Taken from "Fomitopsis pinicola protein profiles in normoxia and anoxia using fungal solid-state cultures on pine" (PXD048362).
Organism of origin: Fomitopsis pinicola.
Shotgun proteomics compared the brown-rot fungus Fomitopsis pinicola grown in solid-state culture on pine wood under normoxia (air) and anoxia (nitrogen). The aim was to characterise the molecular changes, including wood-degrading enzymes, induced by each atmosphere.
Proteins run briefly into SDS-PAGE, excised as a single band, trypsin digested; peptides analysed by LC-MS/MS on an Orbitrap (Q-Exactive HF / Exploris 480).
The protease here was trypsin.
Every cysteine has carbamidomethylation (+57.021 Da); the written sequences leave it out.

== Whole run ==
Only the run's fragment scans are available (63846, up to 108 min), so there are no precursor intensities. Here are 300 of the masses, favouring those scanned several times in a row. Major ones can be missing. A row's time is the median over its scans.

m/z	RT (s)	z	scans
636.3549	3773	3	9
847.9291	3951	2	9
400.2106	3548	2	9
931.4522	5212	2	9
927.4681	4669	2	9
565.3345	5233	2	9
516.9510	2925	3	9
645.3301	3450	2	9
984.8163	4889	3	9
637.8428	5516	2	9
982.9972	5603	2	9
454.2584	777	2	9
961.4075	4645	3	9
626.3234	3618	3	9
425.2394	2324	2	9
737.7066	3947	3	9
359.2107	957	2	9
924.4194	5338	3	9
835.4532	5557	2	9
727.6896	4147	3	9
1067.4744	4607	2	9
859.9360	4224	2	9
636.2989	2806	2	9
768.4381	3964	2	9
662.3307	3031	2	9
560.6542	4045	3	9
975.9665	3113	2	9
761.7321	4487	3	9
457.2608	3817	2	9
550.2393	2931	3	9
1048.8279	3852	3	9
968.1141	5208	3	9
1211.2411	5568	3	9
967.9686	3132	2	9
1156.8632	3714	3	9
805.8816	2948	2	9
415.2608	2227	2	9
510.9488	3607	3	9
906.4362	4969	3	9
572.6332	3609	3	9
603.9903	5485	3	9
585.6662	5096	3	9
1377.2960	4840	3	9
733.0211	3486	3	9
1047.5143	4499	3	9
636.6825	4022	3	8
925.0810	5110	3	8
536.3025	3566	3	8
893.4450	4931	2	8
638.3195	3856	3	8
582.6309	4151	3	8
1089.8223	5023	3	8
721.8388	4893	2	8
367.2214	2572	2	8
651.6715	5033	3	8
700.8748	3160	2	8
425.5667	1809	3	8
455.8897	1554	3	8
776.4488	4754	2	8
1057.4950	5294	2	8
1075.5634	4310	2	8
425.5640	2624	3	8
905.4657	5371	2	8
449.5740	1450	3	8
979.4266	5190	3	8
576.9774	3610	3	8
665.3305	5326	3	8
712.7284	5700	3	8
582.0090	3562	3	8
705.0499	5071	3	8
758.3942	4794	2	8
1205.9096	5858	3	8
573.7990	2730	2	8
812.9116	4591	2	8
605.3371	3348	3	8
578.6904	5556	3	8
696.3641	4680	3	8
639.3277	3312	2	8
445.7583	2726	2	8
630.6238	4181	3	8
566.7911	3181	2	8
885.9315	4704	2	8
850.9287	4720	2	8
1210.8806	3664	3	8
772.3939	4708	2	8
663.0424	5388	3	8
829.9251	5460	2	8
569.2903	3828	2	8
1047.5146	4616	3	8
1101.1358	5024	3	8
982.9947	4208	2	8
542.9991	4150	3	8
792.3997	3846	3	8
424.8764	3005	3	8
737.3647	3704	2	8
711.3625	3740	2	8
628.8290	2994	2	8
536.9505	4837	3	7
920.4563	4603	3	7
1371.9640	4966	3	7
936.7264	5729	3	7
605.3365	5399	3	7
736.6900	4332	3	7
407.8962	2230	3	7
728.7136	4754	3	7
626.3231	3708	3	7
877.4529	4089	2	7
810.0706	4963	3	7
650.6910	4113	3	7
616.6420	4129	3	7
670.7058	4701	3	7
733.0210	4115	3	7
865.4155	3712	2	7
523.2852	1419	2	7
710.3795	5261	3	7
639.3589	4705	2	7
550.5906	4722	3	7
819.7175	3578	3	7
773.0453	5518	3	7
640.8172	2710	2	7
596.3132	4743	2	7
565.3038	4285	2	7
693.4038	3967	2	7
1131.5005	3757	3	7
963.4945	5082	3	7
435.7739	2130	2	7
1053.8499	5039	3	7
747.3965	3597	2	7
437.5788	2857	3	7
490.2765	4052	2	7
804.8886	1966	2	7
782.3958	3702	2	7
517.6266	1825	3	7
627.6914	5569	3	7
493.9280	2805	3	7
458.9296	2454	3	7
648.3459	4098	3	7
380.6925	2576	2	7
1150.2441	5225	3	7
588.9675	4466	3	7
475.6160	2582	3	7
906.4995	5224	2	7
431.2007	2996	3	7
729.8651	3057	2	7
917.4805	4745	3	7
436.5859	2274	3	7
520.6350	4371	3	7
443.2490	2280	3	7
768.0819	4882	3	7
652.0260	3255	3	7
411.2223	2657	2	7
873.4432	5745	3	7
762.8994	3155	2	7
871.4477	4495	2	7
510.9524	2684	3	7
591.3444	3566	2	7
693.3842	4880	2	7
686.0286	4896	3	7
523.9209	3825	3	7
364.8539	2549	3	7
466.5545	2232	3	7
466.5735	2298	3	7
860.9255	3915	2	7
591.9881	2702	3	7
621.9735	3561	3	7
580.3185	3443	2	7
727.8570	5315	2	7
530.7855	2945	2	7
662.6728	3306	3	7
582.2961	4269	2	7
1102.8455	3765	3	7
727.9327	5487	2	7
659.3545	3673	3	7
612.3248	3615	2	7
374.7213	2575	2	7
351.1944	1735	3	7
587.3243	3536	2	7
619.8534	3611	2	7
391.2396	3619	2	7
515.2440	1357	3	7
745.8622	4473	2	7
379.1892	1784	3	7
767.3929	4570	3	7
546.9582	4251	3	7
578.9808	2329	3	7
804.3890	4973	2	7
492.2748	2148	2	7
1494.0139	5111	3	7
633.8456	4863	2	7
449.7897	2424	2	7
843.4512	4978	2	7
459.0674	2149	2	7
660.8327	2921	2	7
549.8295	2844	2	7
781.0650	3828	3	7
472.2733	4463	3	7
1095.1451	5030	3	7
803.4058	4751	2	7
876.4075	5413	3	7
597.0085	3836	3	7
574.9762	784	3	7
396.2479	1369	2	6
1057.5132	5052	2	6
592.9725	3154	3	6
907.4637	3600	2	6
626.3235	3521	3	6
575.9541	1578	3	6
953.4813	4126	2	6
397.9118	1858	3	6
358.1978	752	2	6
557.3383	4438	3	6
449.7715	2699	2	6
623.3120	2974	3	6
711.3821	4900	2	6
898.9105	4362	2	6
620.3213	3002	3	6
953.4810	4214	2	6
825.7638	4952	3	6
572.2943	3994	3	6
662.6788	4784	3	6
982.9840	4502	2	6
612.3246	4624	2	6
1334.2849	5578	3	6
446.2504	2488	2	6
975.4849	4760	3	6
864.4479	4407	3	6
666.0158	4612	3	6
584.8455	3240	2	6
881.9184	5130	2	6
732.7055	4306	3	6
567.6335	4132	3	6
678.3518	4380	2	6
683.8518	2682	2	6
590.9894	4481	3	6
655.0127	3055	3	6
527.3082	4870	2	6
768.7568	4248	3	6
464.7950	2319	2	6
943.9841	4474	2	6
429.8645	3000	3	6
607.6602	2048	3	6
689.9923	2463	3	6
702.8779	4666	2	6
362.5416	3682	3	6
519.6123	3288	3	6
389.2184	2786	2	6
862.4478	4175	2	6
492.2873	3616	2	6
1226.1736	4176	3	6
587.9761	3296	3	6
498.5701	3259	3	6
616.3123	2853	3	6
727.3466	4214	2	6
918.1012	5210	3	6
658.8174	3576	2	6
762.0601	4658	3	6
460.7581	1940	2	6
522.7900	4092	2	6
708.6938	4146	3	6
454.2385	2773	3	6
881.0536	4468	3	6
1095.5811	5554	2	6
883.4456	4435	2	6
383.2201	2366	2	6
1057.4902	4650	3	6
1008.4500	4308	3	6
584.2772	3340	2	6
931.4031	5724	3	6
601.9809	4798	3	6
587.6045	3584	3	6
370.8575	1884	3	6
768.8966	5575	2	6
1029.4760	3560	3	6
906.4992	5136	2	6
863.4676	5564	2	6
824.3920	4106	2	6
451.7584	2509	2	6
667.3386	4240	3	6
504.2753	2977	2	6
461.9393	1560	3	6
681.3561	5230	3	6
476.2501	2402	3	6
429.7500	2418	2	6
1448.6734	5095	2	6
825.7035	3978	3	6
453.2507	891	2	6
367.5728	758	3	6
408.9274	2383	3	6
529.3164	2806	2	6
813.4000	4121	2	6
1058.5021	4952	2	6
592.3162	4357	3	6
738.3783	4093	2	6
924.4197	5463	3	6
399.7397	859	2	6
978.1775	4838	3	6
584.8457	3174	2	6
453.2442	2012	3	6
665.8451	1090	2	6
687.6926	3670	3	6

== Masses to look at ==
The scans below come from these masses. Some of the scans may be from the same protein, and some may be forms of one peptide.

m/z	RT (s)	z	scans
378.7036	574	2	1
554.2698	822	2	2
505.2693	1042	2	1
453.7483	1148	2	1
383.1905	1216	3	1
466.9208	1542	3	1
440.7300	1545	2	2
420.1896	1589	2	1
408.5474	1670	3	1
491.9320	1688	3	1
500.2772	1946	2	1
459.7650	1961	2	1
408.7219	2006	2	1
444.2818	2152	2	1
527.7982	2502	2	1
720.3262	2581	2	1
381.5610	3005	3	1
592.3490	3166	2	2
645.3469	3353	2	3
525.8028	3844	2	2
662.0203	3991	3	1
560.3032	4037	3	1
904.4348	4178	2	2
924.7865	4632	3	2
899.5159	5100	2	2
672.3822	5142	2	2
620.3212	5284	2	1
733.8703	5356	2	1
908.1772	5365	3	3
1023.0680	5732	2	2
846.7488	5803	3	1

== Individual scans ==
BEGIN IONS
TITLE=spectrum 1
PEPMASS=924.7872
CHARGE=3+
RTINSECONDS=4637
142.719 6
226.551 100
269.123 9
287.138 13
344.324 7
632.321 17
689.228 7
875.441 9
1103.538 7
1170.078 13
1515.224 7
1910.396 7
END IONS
Likeliest peptide: ATNFPETATHAIDFGPGGLSGVGPMTAR
Estimated confidence: 0.30
Close rivals: ATNFPETATHAIDFGPGGISGVGPMTAR (0.30); another sequence or form (0.40)
The I/L forms fit the peaks equally well.
Protein: Fatty acid synthase subunit alpha (FOMPIDRAFT_96274, S8EEG1, Fomitopsis schrenkii), if the peptide is right
Explained peaks (top candidate):
mz,ion
269.123,b(3)-H2O
287.138,b(3)
632.321,y(6)
875.441,y(9)
1170.078,y(24) 2+

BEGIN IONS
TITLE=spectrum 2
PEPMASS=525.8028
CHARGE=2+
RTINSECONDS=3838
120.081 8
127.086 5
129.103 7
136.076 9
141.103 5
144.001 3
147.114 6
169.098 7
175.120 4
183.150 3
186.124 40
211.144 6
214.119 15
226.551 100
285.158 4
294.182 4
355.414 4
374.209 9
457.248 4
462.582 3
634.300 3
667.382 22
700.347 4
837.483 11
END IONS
Likeliest peptide: NVAVPLYFK
Estimated confidence: 0.99
Close rivals: nothing close
Protein: Fatty acid synthase subunit alpha (FOMPIDRAFT_96274, S8EEG1, Fomitopsis schrenkii)
Explained peaks:
mz,ion
120.081,Imm-F
129.103,y(1)-H2O
136.076,Imm-Y
147.114,y(1)
183.150,int(PL-CO)
186.124,a(2)
211.144,int(PL)
214.119,b(2)
285.158,b(3)
294.182,y(2)
374.209,int(PLY)
457.248,y(3)
667.382,y(5)
837.483,y(7)

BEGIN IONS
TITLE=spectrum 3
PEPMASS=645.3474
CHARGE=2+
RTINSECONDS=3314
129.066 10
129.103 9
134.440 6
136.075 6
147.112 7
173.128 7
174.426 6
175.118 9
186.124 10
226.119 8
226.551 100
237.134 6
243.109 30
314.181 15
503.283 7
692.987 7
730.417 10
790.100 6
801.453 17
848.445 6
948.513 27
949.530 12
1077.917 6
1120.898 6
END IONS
Likeliest peptide: AGNVFAVQGLEGK
Estimated confidence: 0.99
Close rivals: nothing close
Protein: Ribosome assembly protein 1 (FOMPIDRAFT_1111715, S8EQH5, Fomitopsis schrenkii)
Explained peaks:
mz,ion
129.066,b(2)
129.103,y(1)-H2O
147.112,y(1)
186.124,y(2)-H2O
243.109,b(3)
503.283,y(5)
730.417,y(7)
801.453,y(8)
948.513,y(9)

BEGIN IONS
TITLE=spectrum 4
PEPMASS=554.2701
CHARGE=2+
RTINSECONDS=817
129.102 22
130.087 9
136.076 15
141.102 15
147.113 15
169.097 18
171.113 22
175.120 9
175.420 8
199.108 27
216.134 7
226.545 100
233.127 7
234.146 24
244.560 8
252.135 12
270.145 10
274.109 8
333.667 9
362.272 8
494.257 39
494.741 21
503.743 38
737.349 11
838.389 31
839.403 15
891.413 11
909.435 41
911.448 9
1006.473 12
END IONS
Likeliest peptide: TPATNEPYSK
Estimated confidence: 0.99
Close rivals: nothing close
Protein: Fatty acid synthase subunit alpha (FOMPIDRAFT_96274, S8EEG1, Fomitopsis schrenkii)
Explained peaks:
mz,ion
129.102,y(1)-H2O
130.087,y(1)-NH3
136.076,Imm-Y
141.102,int(PA-CO)
147.113,y(1)
169.097,int(PA)
171.113,a(2)
199.108,b(2)
216.134,y(2)-H2O
234.146,y(2)
252.135,b(3)-H2O
270.145,b(3)
494.257,y(4)
494.741,y(9)-H2O 2+
503.743,y(9) 2+
737.349,y(6)
838.389,y(7)
891.413,y(8)-H2O
909.435,y(8)
1006.473,y(9)

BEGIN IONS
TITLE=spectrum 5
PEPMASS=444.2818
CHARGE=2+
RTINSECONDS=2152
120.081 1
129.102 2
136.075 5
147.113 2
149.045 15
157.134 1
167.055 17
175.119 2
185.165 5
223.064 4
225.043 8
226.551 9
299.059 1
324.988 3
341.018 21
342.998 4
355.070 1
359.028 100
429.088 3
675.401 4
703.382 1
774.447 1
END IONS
Likeliest peptide: IVSTLNLK
Estimated confidence: 0.90
Close rivals: nothing close
Protein: Ribosome assembly protein 1 (FOMPIDRAFT_1111715, S8EQH5, Fomitopsis schrenkii)
Explained peaks:
mz,ion
129.102,y(1)-H2O
147.113,y(1)
185.165,a(2)
675.401,y(6)

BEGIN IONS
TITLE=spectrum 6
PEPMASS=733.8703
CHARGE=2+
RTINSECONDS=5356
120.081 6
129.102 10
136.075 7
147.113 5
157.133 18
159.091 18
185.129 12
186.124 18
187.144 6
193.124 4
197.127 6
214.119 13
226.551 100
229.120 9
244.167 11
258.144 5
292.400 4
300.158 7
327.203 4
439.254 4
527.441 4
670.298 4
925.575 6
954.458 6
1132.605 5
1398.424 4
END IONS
Likeliest peptide: NVLWGDFYLDPK
Estimated confidence: 0.90
Close rivals: nothing close
Protein: Ribosome assembly protein 1 (FOMPIDRAFT_1111715, S8EQH5, Fomitopsis schrenkii)
Explained peaks:
mz,ion
120.081,Imm-F
129.102,y(1)-H2O
136.075,Imm-Y
147.113,y(1)
159.091,Imm-W
186.124,a(2)
214.119,b(2)
244.167,y(2)
327.203,b(3)
954.458,y(8)

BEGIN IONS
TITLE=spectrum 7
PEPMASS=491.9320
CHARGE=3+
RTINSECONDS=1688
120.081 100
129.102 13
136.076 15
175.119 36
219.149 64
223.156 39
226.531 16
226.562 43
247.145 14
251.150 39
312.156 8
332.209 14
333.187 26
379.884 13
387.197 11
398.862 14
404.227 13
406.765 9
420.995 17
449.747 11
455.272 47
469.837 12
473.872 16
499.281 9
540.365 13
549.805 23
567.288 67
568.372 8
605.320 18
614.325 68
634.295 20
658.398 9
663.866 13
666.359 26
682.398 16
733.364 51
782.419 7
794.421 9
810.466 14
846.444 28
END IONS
Likeliest peptide: FVETVVAQGRPDR
Estimated confidence: 0.99
Close rivals: nothing close
Protein: Fatty acid synthase subunit alpha (FOMPIDRAFT_96274, S8EEG1, Fomitopsis schrenkii)
Explained peaks:
mz,ion
120.081,Imm-F
175.119,y(1)
219.149,a(2)
247.145,b(2)
387.197,y(3)
449.747,y(8) 2+
499.281,y(9) 2+
549.805,y(10) 2+
605.320,y(11)-H2O 2+
614.325,y(11) 2+
663.866,y(12) 2+
Likely also present: RLANINQVYTQR, charge 3, m/z 492.61; its peaks: y(3) 404.227, b(4) 455.272, y(4) 567.288, y(5) 666.359, b(6) 682.398, y(6) 794.421

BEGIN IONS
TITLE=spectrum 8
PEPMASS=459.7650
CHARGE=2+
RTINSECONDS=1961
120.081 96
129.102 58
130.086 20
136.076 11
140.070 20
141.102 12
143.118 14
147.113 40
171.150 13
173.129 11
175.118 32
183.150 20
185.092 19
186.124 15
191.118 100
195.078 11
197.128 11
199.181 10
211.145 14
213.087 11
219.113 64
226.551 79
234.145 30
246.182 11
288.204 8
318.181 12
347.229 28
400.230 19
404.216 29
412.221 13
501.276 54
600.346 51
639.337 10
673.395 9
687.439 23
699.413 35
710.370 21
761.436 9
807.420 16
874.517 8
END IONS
Likeliest peptide: AFVVTGPAR as its M+1 isotope
Estimated confidence: 0.99
Close rivals: nothing close
Protein: Fatty acid synthase subunit alpha (FOMPIDRAFT_96274, S8EEG1, Fomitopsis schrenkii)
Explained peaks:
mz,ion
120.081,Imm-F
175.118,y(1)
191.118,a(2)
219.113,b(2)
318.181,b(3)
400.230,y(4)
501.276,y(5)
600.346,y(6)
699.413,y(7)

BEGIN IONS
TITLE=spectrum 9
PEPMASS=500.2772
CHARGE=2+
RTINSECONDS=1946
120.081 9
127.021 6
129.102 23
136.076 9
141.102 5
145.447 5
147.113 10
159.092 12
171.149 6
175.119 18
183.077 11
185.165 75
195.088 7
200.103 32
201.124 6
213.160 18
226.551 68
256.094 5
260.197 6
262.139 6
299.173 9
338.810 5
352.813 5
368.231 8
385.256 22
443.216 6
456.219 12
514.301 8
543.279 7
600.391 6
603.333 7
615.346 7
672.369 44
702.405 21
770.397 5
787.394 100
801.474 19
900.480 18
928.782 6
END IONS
Likeliest peptide: VLDGTEPLR
Estimated confidence: 0.99
Close rivals: nothing close
Protein: Fatty acid synthase subunit alpha (FOMPIDRAFT_96274, S8EEG1, Fomitopsis schrenkii)
Explained peaks:
mz,ion
175.119,y(1)
185.165,a(2)
213.160,b(2)
299.173,y(5)-H2O 2+
368.231,y(3)-NH3
385.256,y(3)
514.301,y(4)
615.346,y(5)
672.369,y(6)
787.394,y(7)
900.480,y(8)

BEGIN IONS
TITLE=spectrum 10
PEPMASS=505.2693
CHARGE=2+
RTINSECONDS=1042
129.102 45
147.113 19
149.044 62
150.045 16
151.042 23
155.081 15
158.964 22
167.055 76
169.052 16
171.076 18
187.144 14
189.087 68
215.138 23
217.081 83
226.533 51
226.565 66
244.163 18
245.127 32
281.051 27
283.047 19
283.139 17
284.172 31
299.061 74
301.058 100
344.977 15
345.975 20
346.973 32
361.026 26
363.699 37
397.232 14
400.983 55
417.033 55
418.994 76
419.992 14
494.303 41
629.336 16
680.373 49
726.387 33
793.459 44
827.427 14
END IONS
Likeliest peptide: SELGEPIHK
Estimated confidence: 0.99
Close rivals: nothing close
Protein: Fatty acid synthase subunit alpha (FOMPIDRAFT_96274, S8EEG1, Fomitopsis schrenkii)
Explained peaks:
mz,ion
129.102,y(1)-H2O
147.113,y(1)
189.087,a(2)
217.081,b(2)
284.172,y(2)
397.232,y(7) 2+
680.373,y(6)
793.459,y(7)

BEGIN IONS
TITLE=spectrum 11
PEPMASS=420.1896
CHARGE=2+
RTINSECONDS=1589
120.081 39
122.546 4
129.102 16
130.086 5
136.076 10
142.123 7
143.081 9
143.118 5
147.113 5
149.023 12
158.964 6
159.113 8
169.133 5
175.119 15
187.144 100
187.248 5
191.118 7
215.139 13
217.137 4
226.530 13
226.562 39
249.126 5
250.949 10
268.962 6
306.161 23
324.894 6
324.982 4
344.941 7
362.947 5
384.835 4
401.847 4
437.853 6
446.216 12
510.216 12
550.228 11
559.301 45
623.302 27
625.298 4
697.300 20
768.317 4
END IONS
Likeliest peptide: AAFEDMR
Estimated confidence: 0.90
Close rivals: nothing close
Protein: Fatty acid synthase subunit alpha (FOMPIDRAFT_96274, S8EEG1, Fomitopsis schrenkii)
Explained peaks:
mz,ion
120.081,Imm-F
143.081,b(2)
175.119,y(1)
306.161,y(2)
550.228,y(4)
697.300,y(5)

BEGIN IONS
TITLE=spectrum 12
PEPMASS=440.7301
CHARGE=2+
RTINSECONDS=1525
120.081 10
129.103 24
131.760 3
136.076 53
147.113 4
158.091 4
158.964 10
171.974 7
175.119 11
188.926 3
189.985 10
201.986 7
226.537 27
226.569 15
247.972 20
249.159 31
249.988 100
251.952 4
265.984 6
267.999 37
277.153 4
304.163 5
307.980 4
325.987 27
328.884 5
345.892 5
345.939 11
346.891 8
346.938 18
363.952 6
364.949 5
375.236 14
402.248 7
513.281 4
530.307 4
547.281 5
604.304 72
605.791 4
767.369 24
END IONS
Likeliest peptide: LYGGDLSR
Estimated confidence: 0.98
Close rivals: nothing close
Protein: Fatty acid synthase subunit alpha (FOMPIDRAFT_96274, S8EEG1, Fomitopsis schrenkii)
Explained peaks:
mz,ion
136.076,Imm-Y
158.091,y(1)-NH3
175.119,y(1)
249.159,a(2)
277.153,b(2)
375.236,y(3)
547.281,y(5)
604.304,y(6)
767.369,y(7)

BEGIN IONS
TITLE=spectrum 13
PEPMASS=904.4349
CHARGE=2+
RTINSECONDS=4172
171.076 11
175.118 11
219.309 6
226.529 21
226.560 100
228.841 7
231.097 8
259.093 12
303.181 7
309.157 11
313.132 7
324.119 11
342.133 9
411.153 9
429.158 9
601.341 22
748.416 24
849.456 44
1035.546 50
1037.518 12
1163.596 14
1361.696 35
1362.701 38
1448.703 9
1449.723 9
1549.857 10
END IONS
Likeliest peptide: unknown

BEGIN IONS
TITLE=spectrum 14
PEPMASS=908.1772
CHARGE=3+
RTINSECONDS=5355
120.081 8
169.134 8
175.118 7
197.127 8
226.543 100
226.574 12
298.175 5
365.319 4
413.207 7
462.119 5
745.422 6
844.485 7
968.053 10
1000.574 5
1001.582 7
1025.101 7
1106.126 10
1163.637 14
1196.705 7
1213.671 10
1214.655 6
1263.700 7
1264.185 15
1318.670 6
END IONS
Likeliest peptide: VPTVDYLSTRPSPLPVGVVASLAVER
Estimated confidence: 0.90
Close rivals: nothing close
Protein: Fatty acid synthase subunit alpha (FOMPIDRAFT_96274, S8EEG1, Fomitopsis schrenkii)
Explained peaks:
mz,ion
169.134,a(2)
175.118,y(1)
197.127,b(2)
298.175,b(3)
745.422,y(7)
844.485,y(8)
968.053,y(19) 2+
1000.574,y(10)
1106.126,y(21) 2+
1163.637,y(22) 2+
1196.705,y(12)
1263.700,y(24) 2+

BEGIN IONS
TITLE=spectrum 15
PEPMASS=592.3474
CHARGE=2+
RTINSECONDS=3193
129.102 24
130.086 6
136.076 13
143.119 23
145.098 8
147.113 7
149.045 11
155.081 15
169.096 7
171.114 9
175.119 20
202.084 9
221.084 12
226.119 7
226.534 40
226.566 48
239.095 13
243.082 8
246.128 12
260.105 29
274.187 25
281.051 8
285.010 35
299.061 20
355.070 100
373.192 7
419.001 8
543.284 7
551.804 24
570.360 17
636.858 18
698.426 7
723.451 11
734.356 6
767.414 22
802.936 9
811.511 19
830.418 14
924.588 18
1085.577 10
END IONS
Likeliest peptide: VCILQGPVAVK
Estimated confidence: 0.99
Close rivals: nothing close
Protein: Fatty acid synthase subunit alpha (FOMPIDRAFT_96274, S8EEG1, Fomitopsis schrenkii)
Explained peaks:
mz,ion
129.102,y(1)-H2O
130.086,y(1)-NH3
147.113,y(1)
260.105,b(2)
373.192,b(3)
570.360,y(6)
698.426,y(7)
811.511,y(8)
924.588,y(9)

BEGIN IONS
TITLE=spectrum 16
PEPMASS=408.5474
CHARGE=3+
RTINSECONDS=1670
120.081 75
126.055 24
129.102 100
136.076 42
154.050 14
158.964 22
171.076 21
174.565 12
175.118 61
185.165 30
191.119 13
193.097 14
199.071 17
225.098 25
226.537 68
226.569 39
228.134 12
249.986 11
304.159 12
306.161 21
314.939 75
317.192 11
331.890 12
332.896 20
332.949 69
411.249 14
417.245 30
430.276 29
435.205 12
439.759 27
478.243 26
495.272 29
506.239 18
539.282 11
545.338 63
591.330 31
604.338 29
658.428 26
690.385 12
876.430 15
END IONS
Likeliest peptide: ESEGYIKLER
Estimated confidence: 0.99
Close rivals: nothing close
Protein: Fatty acid synthase subunit alpha (FOMPIDRAFT_96274, S8EEG1, Fomitopsis schrenkii)
Explained peaks:
mz,ion
136.076,Imm-Y
175.118,y(1)
199.071,b(2)-H2O
304.159,y(2)
411.249,y(6) 2+
417.245,y(3)
439.759,y(7) 2+
495.272,y(8)-H2O 2+
539.282,y(9)-NH3 2+
545.338,y(4)
658.428,y(5)

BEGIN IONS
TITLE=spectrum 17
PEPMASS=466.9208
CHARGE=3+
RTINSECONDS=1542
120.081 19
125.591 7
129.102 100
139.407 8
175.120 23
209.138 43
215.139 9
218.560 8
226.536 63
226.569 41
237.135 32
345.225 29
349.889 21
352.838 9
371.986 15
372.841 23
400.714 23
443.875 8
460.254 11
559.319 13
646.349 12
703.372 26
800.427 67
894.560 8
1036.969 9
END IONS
Likeliest peptide: HVSFKPGSVDGIR
Estimated confidence: 0.99
Close rivals: nothing close
Protein: Fatty acid synthase subunit alpha (FOMPIDRAFT_96274, S8EEG1, Fomitopsis schrenkii)
Explained peaks:
mz,ion
120.081,Imm-F
175.120,y(1)
209.138,a(2)
237.135,b(2)
345.225,y(3)
400.714,y(8) 2+
460.254,y(4)
559.319,y(5)
646.349,y(6)
703.372,y(7)
800.427,y(8)

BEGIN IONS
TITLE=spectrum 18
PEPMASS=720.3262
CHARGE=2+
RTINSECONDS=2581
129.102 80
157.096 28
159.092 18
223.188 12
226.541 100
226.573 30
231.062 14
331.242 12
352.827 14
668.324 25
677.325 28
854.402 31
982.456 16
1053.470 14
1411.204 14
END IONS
Likeliest peptide: GVDDAQWEGTYAK
Estimated confidence: 0.90
Close rivals: nothing close
Protein: Fatty acid synthase subunit alpha (FOMPIDRAFT_96274, S8EEG1, Fomitopsis schrenkii)
Explained peaks:
mz,ion
129.102,a(2)
157.096,b(2)
159.092,Imm-W
231.062,int(DD)
668.324,y(6)
854.402,y(7)
982.456,y(8)

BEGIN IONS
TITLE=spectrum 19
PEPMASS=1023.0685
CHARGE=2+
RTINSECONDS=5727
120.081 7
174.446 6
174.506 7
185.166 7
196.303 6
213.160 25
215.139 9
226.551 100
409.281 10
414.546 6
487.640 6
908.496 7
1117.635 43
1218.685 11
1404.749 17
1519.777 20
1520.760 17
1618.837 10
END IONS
Likeliest peptide: IVLTVDGETPLSVALYGAAR
Estimated confidence: 0.90
Close rivals: nothing close
Protein: Fatty acid synthase subunit alpha (FOMPIDRAFT_96274, S8EEG1, Fomitopsis schrenkii)
Explained peaks:
mz,ion
185.166,a(2)
213.160,b(2)
215.139,int(LT)
409.281,b(4)-H2O
1117.635,y(11)
1218.685,y(12)
1404.749,y(14)
1519.777,y(15)
1618.837,y(16)

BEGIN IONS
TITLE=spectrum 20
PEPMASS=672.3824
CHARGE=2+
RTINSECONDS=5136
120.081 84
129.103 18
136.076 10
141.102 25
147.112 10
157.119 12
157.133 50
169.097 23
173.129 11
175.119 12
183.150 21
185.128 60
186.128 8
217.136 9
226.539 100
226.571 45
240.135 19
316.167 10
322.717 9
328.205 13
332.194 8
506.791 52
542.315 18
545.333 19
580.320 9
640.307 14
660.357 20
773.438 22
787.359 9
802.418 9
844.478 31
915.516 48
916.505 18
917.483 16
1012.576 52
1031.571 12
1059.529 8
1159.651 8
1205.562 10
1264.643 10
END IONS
Likeliest peptide: AIFPAAIDGDLLK
Estimated confidence: 0.99
Close rivals: nothing close
Protein: Fatty acid synthase subunit alpha (FOMPIDRAFT_96274, S8EEG1, Fomitopsis schrenkii)
Explained peaks:
mz,ion
120.081,Imm-F
129.103,y(1)-H2O
141.102,int(PA-CO)
147.112,y(1)
157.133,a(2)
169.097,int(PA)
185.128,b(2)
240.135,int(PAA)
316.167,int(FPA)
332.194,b(3)
506.791,y(10) 2+
545.333,y(5)
580.320,y(11) 2+
660.357,y(6)
773.438,y(7)
844.478,y(8)
915.516,y(9)
1012.576,y(10)
1159.651,y(11)

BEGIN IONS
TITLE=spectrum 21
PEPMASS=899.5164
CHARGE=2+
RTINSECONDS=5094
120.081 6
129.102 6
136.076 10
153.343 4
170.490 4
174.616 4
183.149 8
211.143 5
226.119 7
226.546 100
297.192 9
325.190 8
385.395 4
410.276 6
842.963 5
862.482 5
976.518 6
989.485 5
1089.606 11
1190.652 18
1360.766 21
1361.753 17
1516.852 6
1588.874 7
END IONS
Likeliest peptide: IPAGVGLTLNSLYINPR
Estimated confidence: 0.99
Close rivals: nothing close
Protein: Fatty acid synthase subunit alpha (FOMPIDRAFT_96274, S8EEG1, Fomitopsis schrenkii)
Explained peaks:
mz,ion
136.076,Imm-Y
183.149,a(2)
211.143,b(2)
226.119,int(PAG)
325.190,int(INP)
842.963,y(16) 2+
862.482,y(7)
976.518,y(8)
1089.606,y(9)
1190.652,y(10)
1360.766,y(12)
1516.852,y(14)

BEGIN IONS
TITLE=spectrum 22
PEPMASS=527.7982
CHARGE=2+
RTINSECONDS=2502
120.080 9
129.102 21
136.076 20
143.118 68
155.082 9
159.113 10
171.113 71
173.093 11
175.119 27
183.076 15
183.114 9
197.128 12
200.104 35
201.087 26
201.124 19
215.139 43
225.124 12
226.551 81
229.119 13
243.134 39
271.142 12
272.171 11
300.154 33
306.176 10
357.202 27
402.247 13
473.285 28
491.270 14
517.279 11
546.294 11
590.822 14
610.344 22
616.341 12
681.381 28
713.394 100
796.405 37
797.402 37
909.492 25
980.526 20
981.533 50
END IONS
Likeliest peptide: ELVPVDQVR
Estimated confidence: 0.99
Close rivals: nothing close
Protein: Ribosome assembly protein 1 (FOMPIDRAFT_1111715, S8EQH5, Fomitopsis schrenkii)
Explained peaks:
mz,ion
175.119,y(1)
215.139,a(2)
225.124,b(2)-H2O
243.134,b(2)
357.202,y(6) 2+
402.247,y(3)
517.279,y(4)
616.341,y(5)
713.394,y(6)
Likely also present: VAEVAQALDAHGLQR, charge 3, m/z 526.62; its peaks: b(2) 171.113, b(3) 300.154, y(4) 473.285, y(5) 610.344, y(6) 681.381, y(7) 796.405, y(8) 909.492, y(9) 980.526

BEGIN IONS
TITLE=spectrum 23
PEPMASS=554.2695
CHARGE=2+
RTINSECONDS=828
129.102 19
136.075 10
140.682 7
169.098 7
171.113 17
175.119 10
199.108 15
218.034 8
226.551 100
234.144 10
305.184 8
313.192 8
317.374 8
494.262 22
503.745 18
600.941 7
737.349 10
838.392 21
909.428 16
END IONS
Same precursor as scan 4 and at about the same time. Shared peaks include scan 4's b(2), y(2), y(4), y(6), y(7), y(8) and y(9) 2+.
Likeliest peptide: TPATNEPYSK
Estimated confidence: 0.99
Close rivals: nothing close
Protein: Fatty acid synthase subunit alpha (FOMPIDRAFT_96274, S8EEG1, Fomitopsis schrenkii)
Explained peaks:
mz,ion
129.102,y(1)-H2O
136.075,Imm-Y
169.098,int(PA)
171.113,a(2)
199.108,b(2)
234.144,y(2)
494.262,y(4)
503.745,y(9) 2+
737.349,y(6)
838.392,y(7)
909.428,y(8)

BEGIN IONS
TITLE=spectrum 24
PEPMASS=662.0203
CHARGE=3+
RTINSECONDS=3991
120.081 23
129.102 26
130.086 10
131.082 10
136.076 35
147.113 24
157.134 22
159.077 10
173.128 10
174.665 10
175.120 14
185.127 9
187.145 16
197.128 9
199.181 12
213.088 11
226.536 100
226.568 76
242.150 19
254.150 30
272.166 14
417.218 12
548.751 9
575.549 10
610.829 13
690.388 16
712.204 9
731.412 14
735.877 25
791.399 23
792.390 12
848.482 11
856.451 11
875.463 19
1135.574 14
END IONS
Likeliest peptide: ASILQSYSSLDKPAEFVK as its M+1 isotope
Estimated confidence: 0.90
Close rivals: nothing close
Protein: Fatty acid synthase subunit alpha (FOMPIDRAFT_96274, S8EEG1, Fomitopsis schrenkii)
Explained peaks:
mz,ion
120.081,Imm-F
129.102,y(1)-H2O
130.086,y(1)-NH3
131.082,a(2)
136.076,Imm-Y
147.113,y(1)
159.077,b(2)
197.128,y(3) 2+
254.150,b(3)-H2O
272.166,b(3)
610.829,y(11) 2+
690.388,y(6)
735.877,y(13) 2+
791.399,y(14)-NH3 2+
856.451,y(15) 2+

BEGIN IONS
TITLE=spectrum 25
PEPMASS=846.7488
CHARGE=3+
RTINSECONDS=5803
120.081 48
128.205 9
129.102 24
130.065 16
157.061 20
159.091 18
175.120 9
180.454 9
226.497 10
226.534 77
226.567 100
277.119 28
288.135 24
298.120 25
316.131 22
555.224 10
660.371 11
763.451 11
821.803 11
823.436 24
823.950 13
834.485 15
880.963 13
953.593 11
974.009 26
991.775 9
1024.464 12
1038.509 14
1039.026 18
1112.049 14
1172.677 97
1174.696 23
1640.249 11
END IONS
Likeliest peptide: EWFEWDDETKPLQAGTGLIFR
Estimated confidence: 0.90
Close rivals: nothing close
Protein: Fatty acid synthase subunit alpha (FOMPIDRAFT_96274, S8EEG1, Fomitopsis schrenkii)
Explained peaks:
mz,ion
120.081,Imm-F
159.091,Imm-W
175.120,y(1)
277.119,int(FE)
288.135,a(2)
298.120,b(2)-H2O
316.131,b(2)
763.451,y(7)
823.436,y(15) 2+
834.485,y(8)
880.963,y(16) 2+
974.009,y(17) 2+
1038.509,y(18) 2+
1112.049,y(19) 2+
1172.677,y(11)

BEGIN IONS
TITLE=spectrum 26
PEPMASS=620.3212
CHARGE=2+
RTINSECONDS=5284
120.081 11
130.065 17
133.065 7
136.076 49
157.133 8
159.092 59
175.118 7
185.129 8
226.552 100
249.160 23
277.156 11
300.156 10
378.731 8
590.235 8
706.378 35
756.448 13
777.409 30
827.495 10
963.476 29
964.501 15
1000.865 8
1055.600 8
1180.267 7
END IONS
Likeliest peptide: YLWAGVMPFR
Estimated confidence: 0.90
Close rivals: nothing close
Protein: Fatty acid synthase subunit alpha (FOMPIDRAFT_96274, S8EEG1, Fomitopsis schrenkii)
Explained peaks:
mz,ion
120.081,Imm-F
136.076,Imm-Y
159.092,Imm-W
175.118,y(1)
249.160,a(2)
277.156,b(2)
706.378,y(6)
777.409,y(7)
963.476,y(8)

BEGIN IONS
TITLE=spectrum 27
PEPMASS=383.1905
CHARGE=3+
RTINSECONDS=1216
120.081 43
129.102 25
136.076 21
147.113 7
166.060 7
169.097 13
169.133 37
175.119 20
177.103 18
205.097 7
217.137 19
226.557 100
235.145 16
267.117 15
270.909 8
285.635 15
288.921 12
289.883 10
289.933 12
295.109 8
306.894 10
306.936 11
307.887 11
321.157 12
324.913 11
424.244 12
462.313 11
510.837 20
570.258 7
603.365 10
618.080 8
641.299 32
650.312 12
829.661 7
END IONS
Likeliest peptide: LMYVAHEER
Estimated confidence: 0.90
Close rivals: nothing close
Protein: Fatty acid synthase subunit alpha (FOMPIDRAFT_96274, S8EEG1, Fomitopsis schrenkii)
Explained peaks:
mz,ion
136.076,Imm-Y
175.119,y(1)
217.137,a(2)
285.635,y(4) 2+
321.157,y(5) 2+
570.258,y(4)
641.299,y(5)

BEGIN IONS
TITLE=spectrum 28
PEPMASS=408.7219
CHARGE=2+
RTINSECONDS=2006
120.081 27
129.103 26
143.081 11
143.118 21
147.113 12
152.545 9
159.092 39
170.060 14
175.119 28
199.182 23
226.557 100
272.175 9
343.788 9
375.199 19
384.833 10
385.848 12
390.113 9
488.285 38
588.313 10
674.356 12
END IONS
Likeliest peptide: AAWLAER
Estimated confidence: 0.95
Close rivals: nothing close
Protein: Fatty acid synthase subunit alpha (FOMPIDRAFT_96274, S8EEG1, Fomitopsis schrenkii)
Explained peaks:
mz,ion
143.081,b(2)
159.092,Imm-W
175.119,y(1)
375.199,y(3)
488.285,y(4)
674.356,y(5)

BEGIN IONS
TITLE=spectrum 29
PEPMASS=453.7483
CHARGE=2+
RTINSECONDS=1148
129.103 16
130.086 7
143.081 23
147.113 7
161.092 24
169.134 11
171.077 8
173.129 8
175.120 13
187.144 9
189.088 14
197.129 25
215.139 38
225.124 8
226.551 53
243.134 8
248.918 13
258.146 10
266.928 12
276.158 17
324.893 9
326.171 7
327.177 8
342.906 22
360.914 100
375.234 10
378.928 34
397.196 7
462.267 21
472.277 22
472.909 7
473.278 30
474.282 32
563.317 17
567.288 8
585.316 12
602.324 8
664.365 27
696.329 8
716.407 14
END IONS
Likeliest peptide: ELTTSVTR
Estimated confidence: 0.99
Close rivals: nothing close
Protein: Fatty acid synthase subunit alpha (FOMPIDRAFT_96274, S8EEG1, Fomitopsis schrenkii)
Explained peaks:
mz,ion
175.120,y(1)
215.139,a(2)
225.124,b(2)-H2O
243.134,b(2)
326.171,b(3)-H2O
375.234,y(3)
462.267,y(4)
563.317,y(5)
664.365,y(6)

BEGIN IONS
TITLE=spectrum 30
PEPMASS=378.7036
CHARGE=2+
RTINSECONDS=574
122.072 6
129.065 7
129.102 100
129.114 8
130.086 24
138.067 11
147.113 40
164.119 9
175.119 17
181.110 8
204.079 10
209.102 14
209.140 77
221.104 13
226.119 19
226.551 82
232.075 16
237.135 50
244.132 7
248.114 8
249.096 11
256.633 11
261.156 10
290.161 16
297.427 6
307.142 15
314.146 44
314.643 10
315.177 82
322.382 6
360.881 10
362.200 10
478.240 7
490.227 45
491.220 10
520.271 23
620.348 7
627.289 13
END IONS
Likeliest peptide: HVASTNK
Estimated confidence: 0.95
Close rivals: nothing close
Protein: Fatty acid synthase subunit alpha (FOMPIDRAFT_96274, S8EEG1, Fomitopsis schrenkii)
Explained peaks:
mz,ion
129.102,y(1)-H2O
130.086,y(1)-NH3
147.113,y(1)
209.140,a(2)
237.135,b(2)
244.132,y(2)-NH3
261.156,y(2)
290.161,b(3)-H2O
362.200,y(3)
478.240,b(5)-H2O
520.271,y(5)

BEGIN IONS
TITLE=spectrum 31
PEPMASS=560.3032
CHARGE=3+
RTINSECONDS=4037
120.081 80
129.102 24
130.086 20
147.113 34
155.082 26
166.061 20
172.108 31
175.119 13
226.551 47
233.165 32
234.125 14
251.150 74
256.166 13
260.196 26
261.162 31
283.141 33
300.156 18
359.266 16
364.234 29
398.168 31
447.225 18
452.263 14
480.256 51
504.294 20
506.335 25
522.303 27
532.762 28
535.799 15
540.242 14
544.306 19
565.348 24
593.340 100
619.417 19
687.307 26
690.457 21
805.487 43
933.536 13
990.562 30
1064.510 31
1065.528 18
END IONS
Likeliest peptide: FLVVGVPYHSEYLR
Estimated confidence: 0.60
Close rivals: another sequence or form (0.40)
Protein: Fatty acid synthase subunit alpha (FOMPIDRAFT_96274, S8EEG1, Fomitopsis schrenkii), if the peptide is right
Explained peaks:
mz,ion
120.081,Imm-F
175.119,y(1)
233.165,a(2)
261.162,b(2)
532.762,y(8) 2+
1064.510,y(8)
Likely also present: IHISAAPGQDALFVIK, charge 3, m/z 560.65; its peaks: y(1) 147.113, b(2) 251.150, y(2) 260.196, y(3) 359.266, b(3) 364.234, y(4) 506.335, b(5) 522.303, b(6) 593.340, y(5) 619.417, y(6) 690.457, y(7) 805.487, y(8) 933.536, y(9) 990.562

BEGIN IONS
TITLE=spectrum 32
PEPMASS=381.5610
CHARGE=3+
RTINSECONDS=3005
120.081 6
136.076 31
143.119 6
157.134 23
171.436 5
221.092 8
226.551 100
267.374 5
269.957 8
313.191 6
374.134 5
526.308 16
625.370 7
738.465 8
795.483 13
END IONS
Likeliest peptide: ALYGLVTHLR
Estimated confidence: 0.90
Close rivals: nothing close
Protein: Fatty acid synthase subunit alpha (FOMPIDRAFT_96274, S8EEG1, Fomitopsis schrenkii)
Explained peaks:
mz,ion
136.076,Imm-Y
157.134,a(2)
221.092,int(YG)
313.191,y(5) 2+
526.308,y(4)
625.370,y(5)
738.465,y(6)
795.483,y(7)

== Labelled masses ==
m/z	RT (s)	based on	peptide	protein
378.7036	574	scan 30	HVASTNK	Fatty acid synthase subunit alpha (S8EEG1)
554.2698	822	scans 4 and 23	TPATNEPYSK	Fatty acid synthase subunit alpha (S8EEG1)
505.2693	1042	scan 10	SELGEPIHK	Fatty acid synthase subunit alpha (S8EEG1)
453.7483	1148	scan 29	ELTTSVTR	Fatty acid synthase subunit alpha (S8EEG1)
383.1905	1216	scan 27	LMYVAHEER	Fatty acid synthase subunit alpha (S8EEG1)
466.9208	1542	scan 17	HVSFKPGSVDGIR	Fatty acid synthase subunit alpha (S8EEG1)
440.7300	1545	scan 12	LYGGDLSR	Fatty acid synthase subunit alpha (S8EEG1)
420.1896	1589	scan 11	AAFEDMR	Fatty acid synthase subunit alpha (S8EEG1)
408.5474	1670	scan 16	ESEGYIKLER	Fatty acid synthase subunit alpha (S8EEG1)
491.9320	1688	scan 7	FVETVVAQGRPDR	Fatty acid synthase subunit alpha (S8EEG1)
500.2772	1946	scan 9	VLDGTEPLR	Fatty acid synthase subunit alpha (S8EEG1)
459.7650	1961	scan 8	AFVVTGPAR as its M+1 isotope	Fatty acid synthase subunit alpha (S8EEG1)
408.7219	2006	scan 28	AAWLAER	Fatty acid synthase subunit alpha (S8EEG1)
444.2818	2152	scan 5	IVSTLNLK	Ribosome assembly protein 1 (S8EQH5)
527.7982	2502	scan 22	ELVPVDQVR	Ribosome assembly protein 1 (S8EQH5)
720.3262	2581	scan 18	GVDDAQWEGTYAK	Fatty acid synthase subunit alpha (S8EEG1)
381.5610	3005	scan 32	ALYGLVTHLR	Fatty acid synthase subunit alpha (S8EEG1)
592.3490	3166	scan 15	VCILQGPVAVK	Fatty acid synthase subunit alpha (S8EEG1)
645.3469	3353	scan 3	AGNVFAVQGLEGK	Ribosome assembly protein 1 (S8EQH5)
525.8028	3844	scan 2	NVAVPLYFK	Fatty acid synthase subunit alpha (S8EEG1)
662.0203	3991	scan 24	ASILQSYSSLDKPAEFVK as its M+1 isotope	Fatty acid synthase subunit alpha (S8EEG1)
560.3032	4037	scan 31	FLVVGVPYHSEYLR (uncertain)	Fatty acid synthase subunit alpha (S8EEG1), if the peptide is right
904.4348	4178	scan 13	no label	-
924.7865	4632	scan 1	ATNFPETATHAIDFGPGGLSGVGPMTAR (only a guess)	Fatty acid synthase subunit alpha (S8EEG1), if the peptide is right
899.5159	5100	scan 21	IPAGVGLTLNSLYINPR	Fatty acid synthase subunit alpha (S8EEG1)
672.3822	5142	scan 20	AIFPAAIDGDLLK	Fatty acid synthase subunit alpha (S8EEG1)
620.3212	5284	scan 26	YLWAGVMPFR	Fatty acid synthase subunit alpha (S8EEG1)
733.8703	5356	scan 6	NVLWGDFYLDPK	Ribosome assembly protein 1 (S8EQH5)
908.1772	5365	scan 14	VPTVDYLSTRPSPLPVGVVASLAVER	Fatty acid synthase subunit alpha (S8EEG1)
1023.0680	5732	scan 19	IVLTVDGETPLSVALYGAAR	Fatty acid synthase subunit alpha (S8EEG1)
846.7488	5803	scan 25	EWFEWDDETKPLQAGTGLIFR	Fatty acid synthase subunit alpha (S8EEG1)

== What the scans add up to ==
- Scans 2, 4, 7, 8, 9, 10, 11, 12, 14, 15, 16, 17, 18, 19, 20, 21, 23, 24, 25, 26, 27, 28, 29, 30 and 32: 24 peptides of Fatty acid synthase subunit alpha (FOMPIDRAFT_96274, S8EEG1, Fomitopsis schrenkii). These scans cover residues 351-357, 375-393, 469-476, 633-649, 697-709, 822-834, 844-852, 877-883, 927-935, 965-982, 1052-1062, 1090-1123, 1188-1207, 1240-1248, 1347-1359, 1369-1377, 1458-1478, 1561-1570, 1607-1619, 1803-1809, 1972-1981 and 1999-2008 of its 3919 residues. Scans 1 and 31 may belong here too.
- Scans 3, 5, 6 and 22: 4 peptides of Ribosome assembly protein 1 (FOMPIDRAFT_1111715, S8EQH5, Fomitopsis schrenkii). These scans cover residues 271-282, 328-335 and 558-579 of its 1073 residues.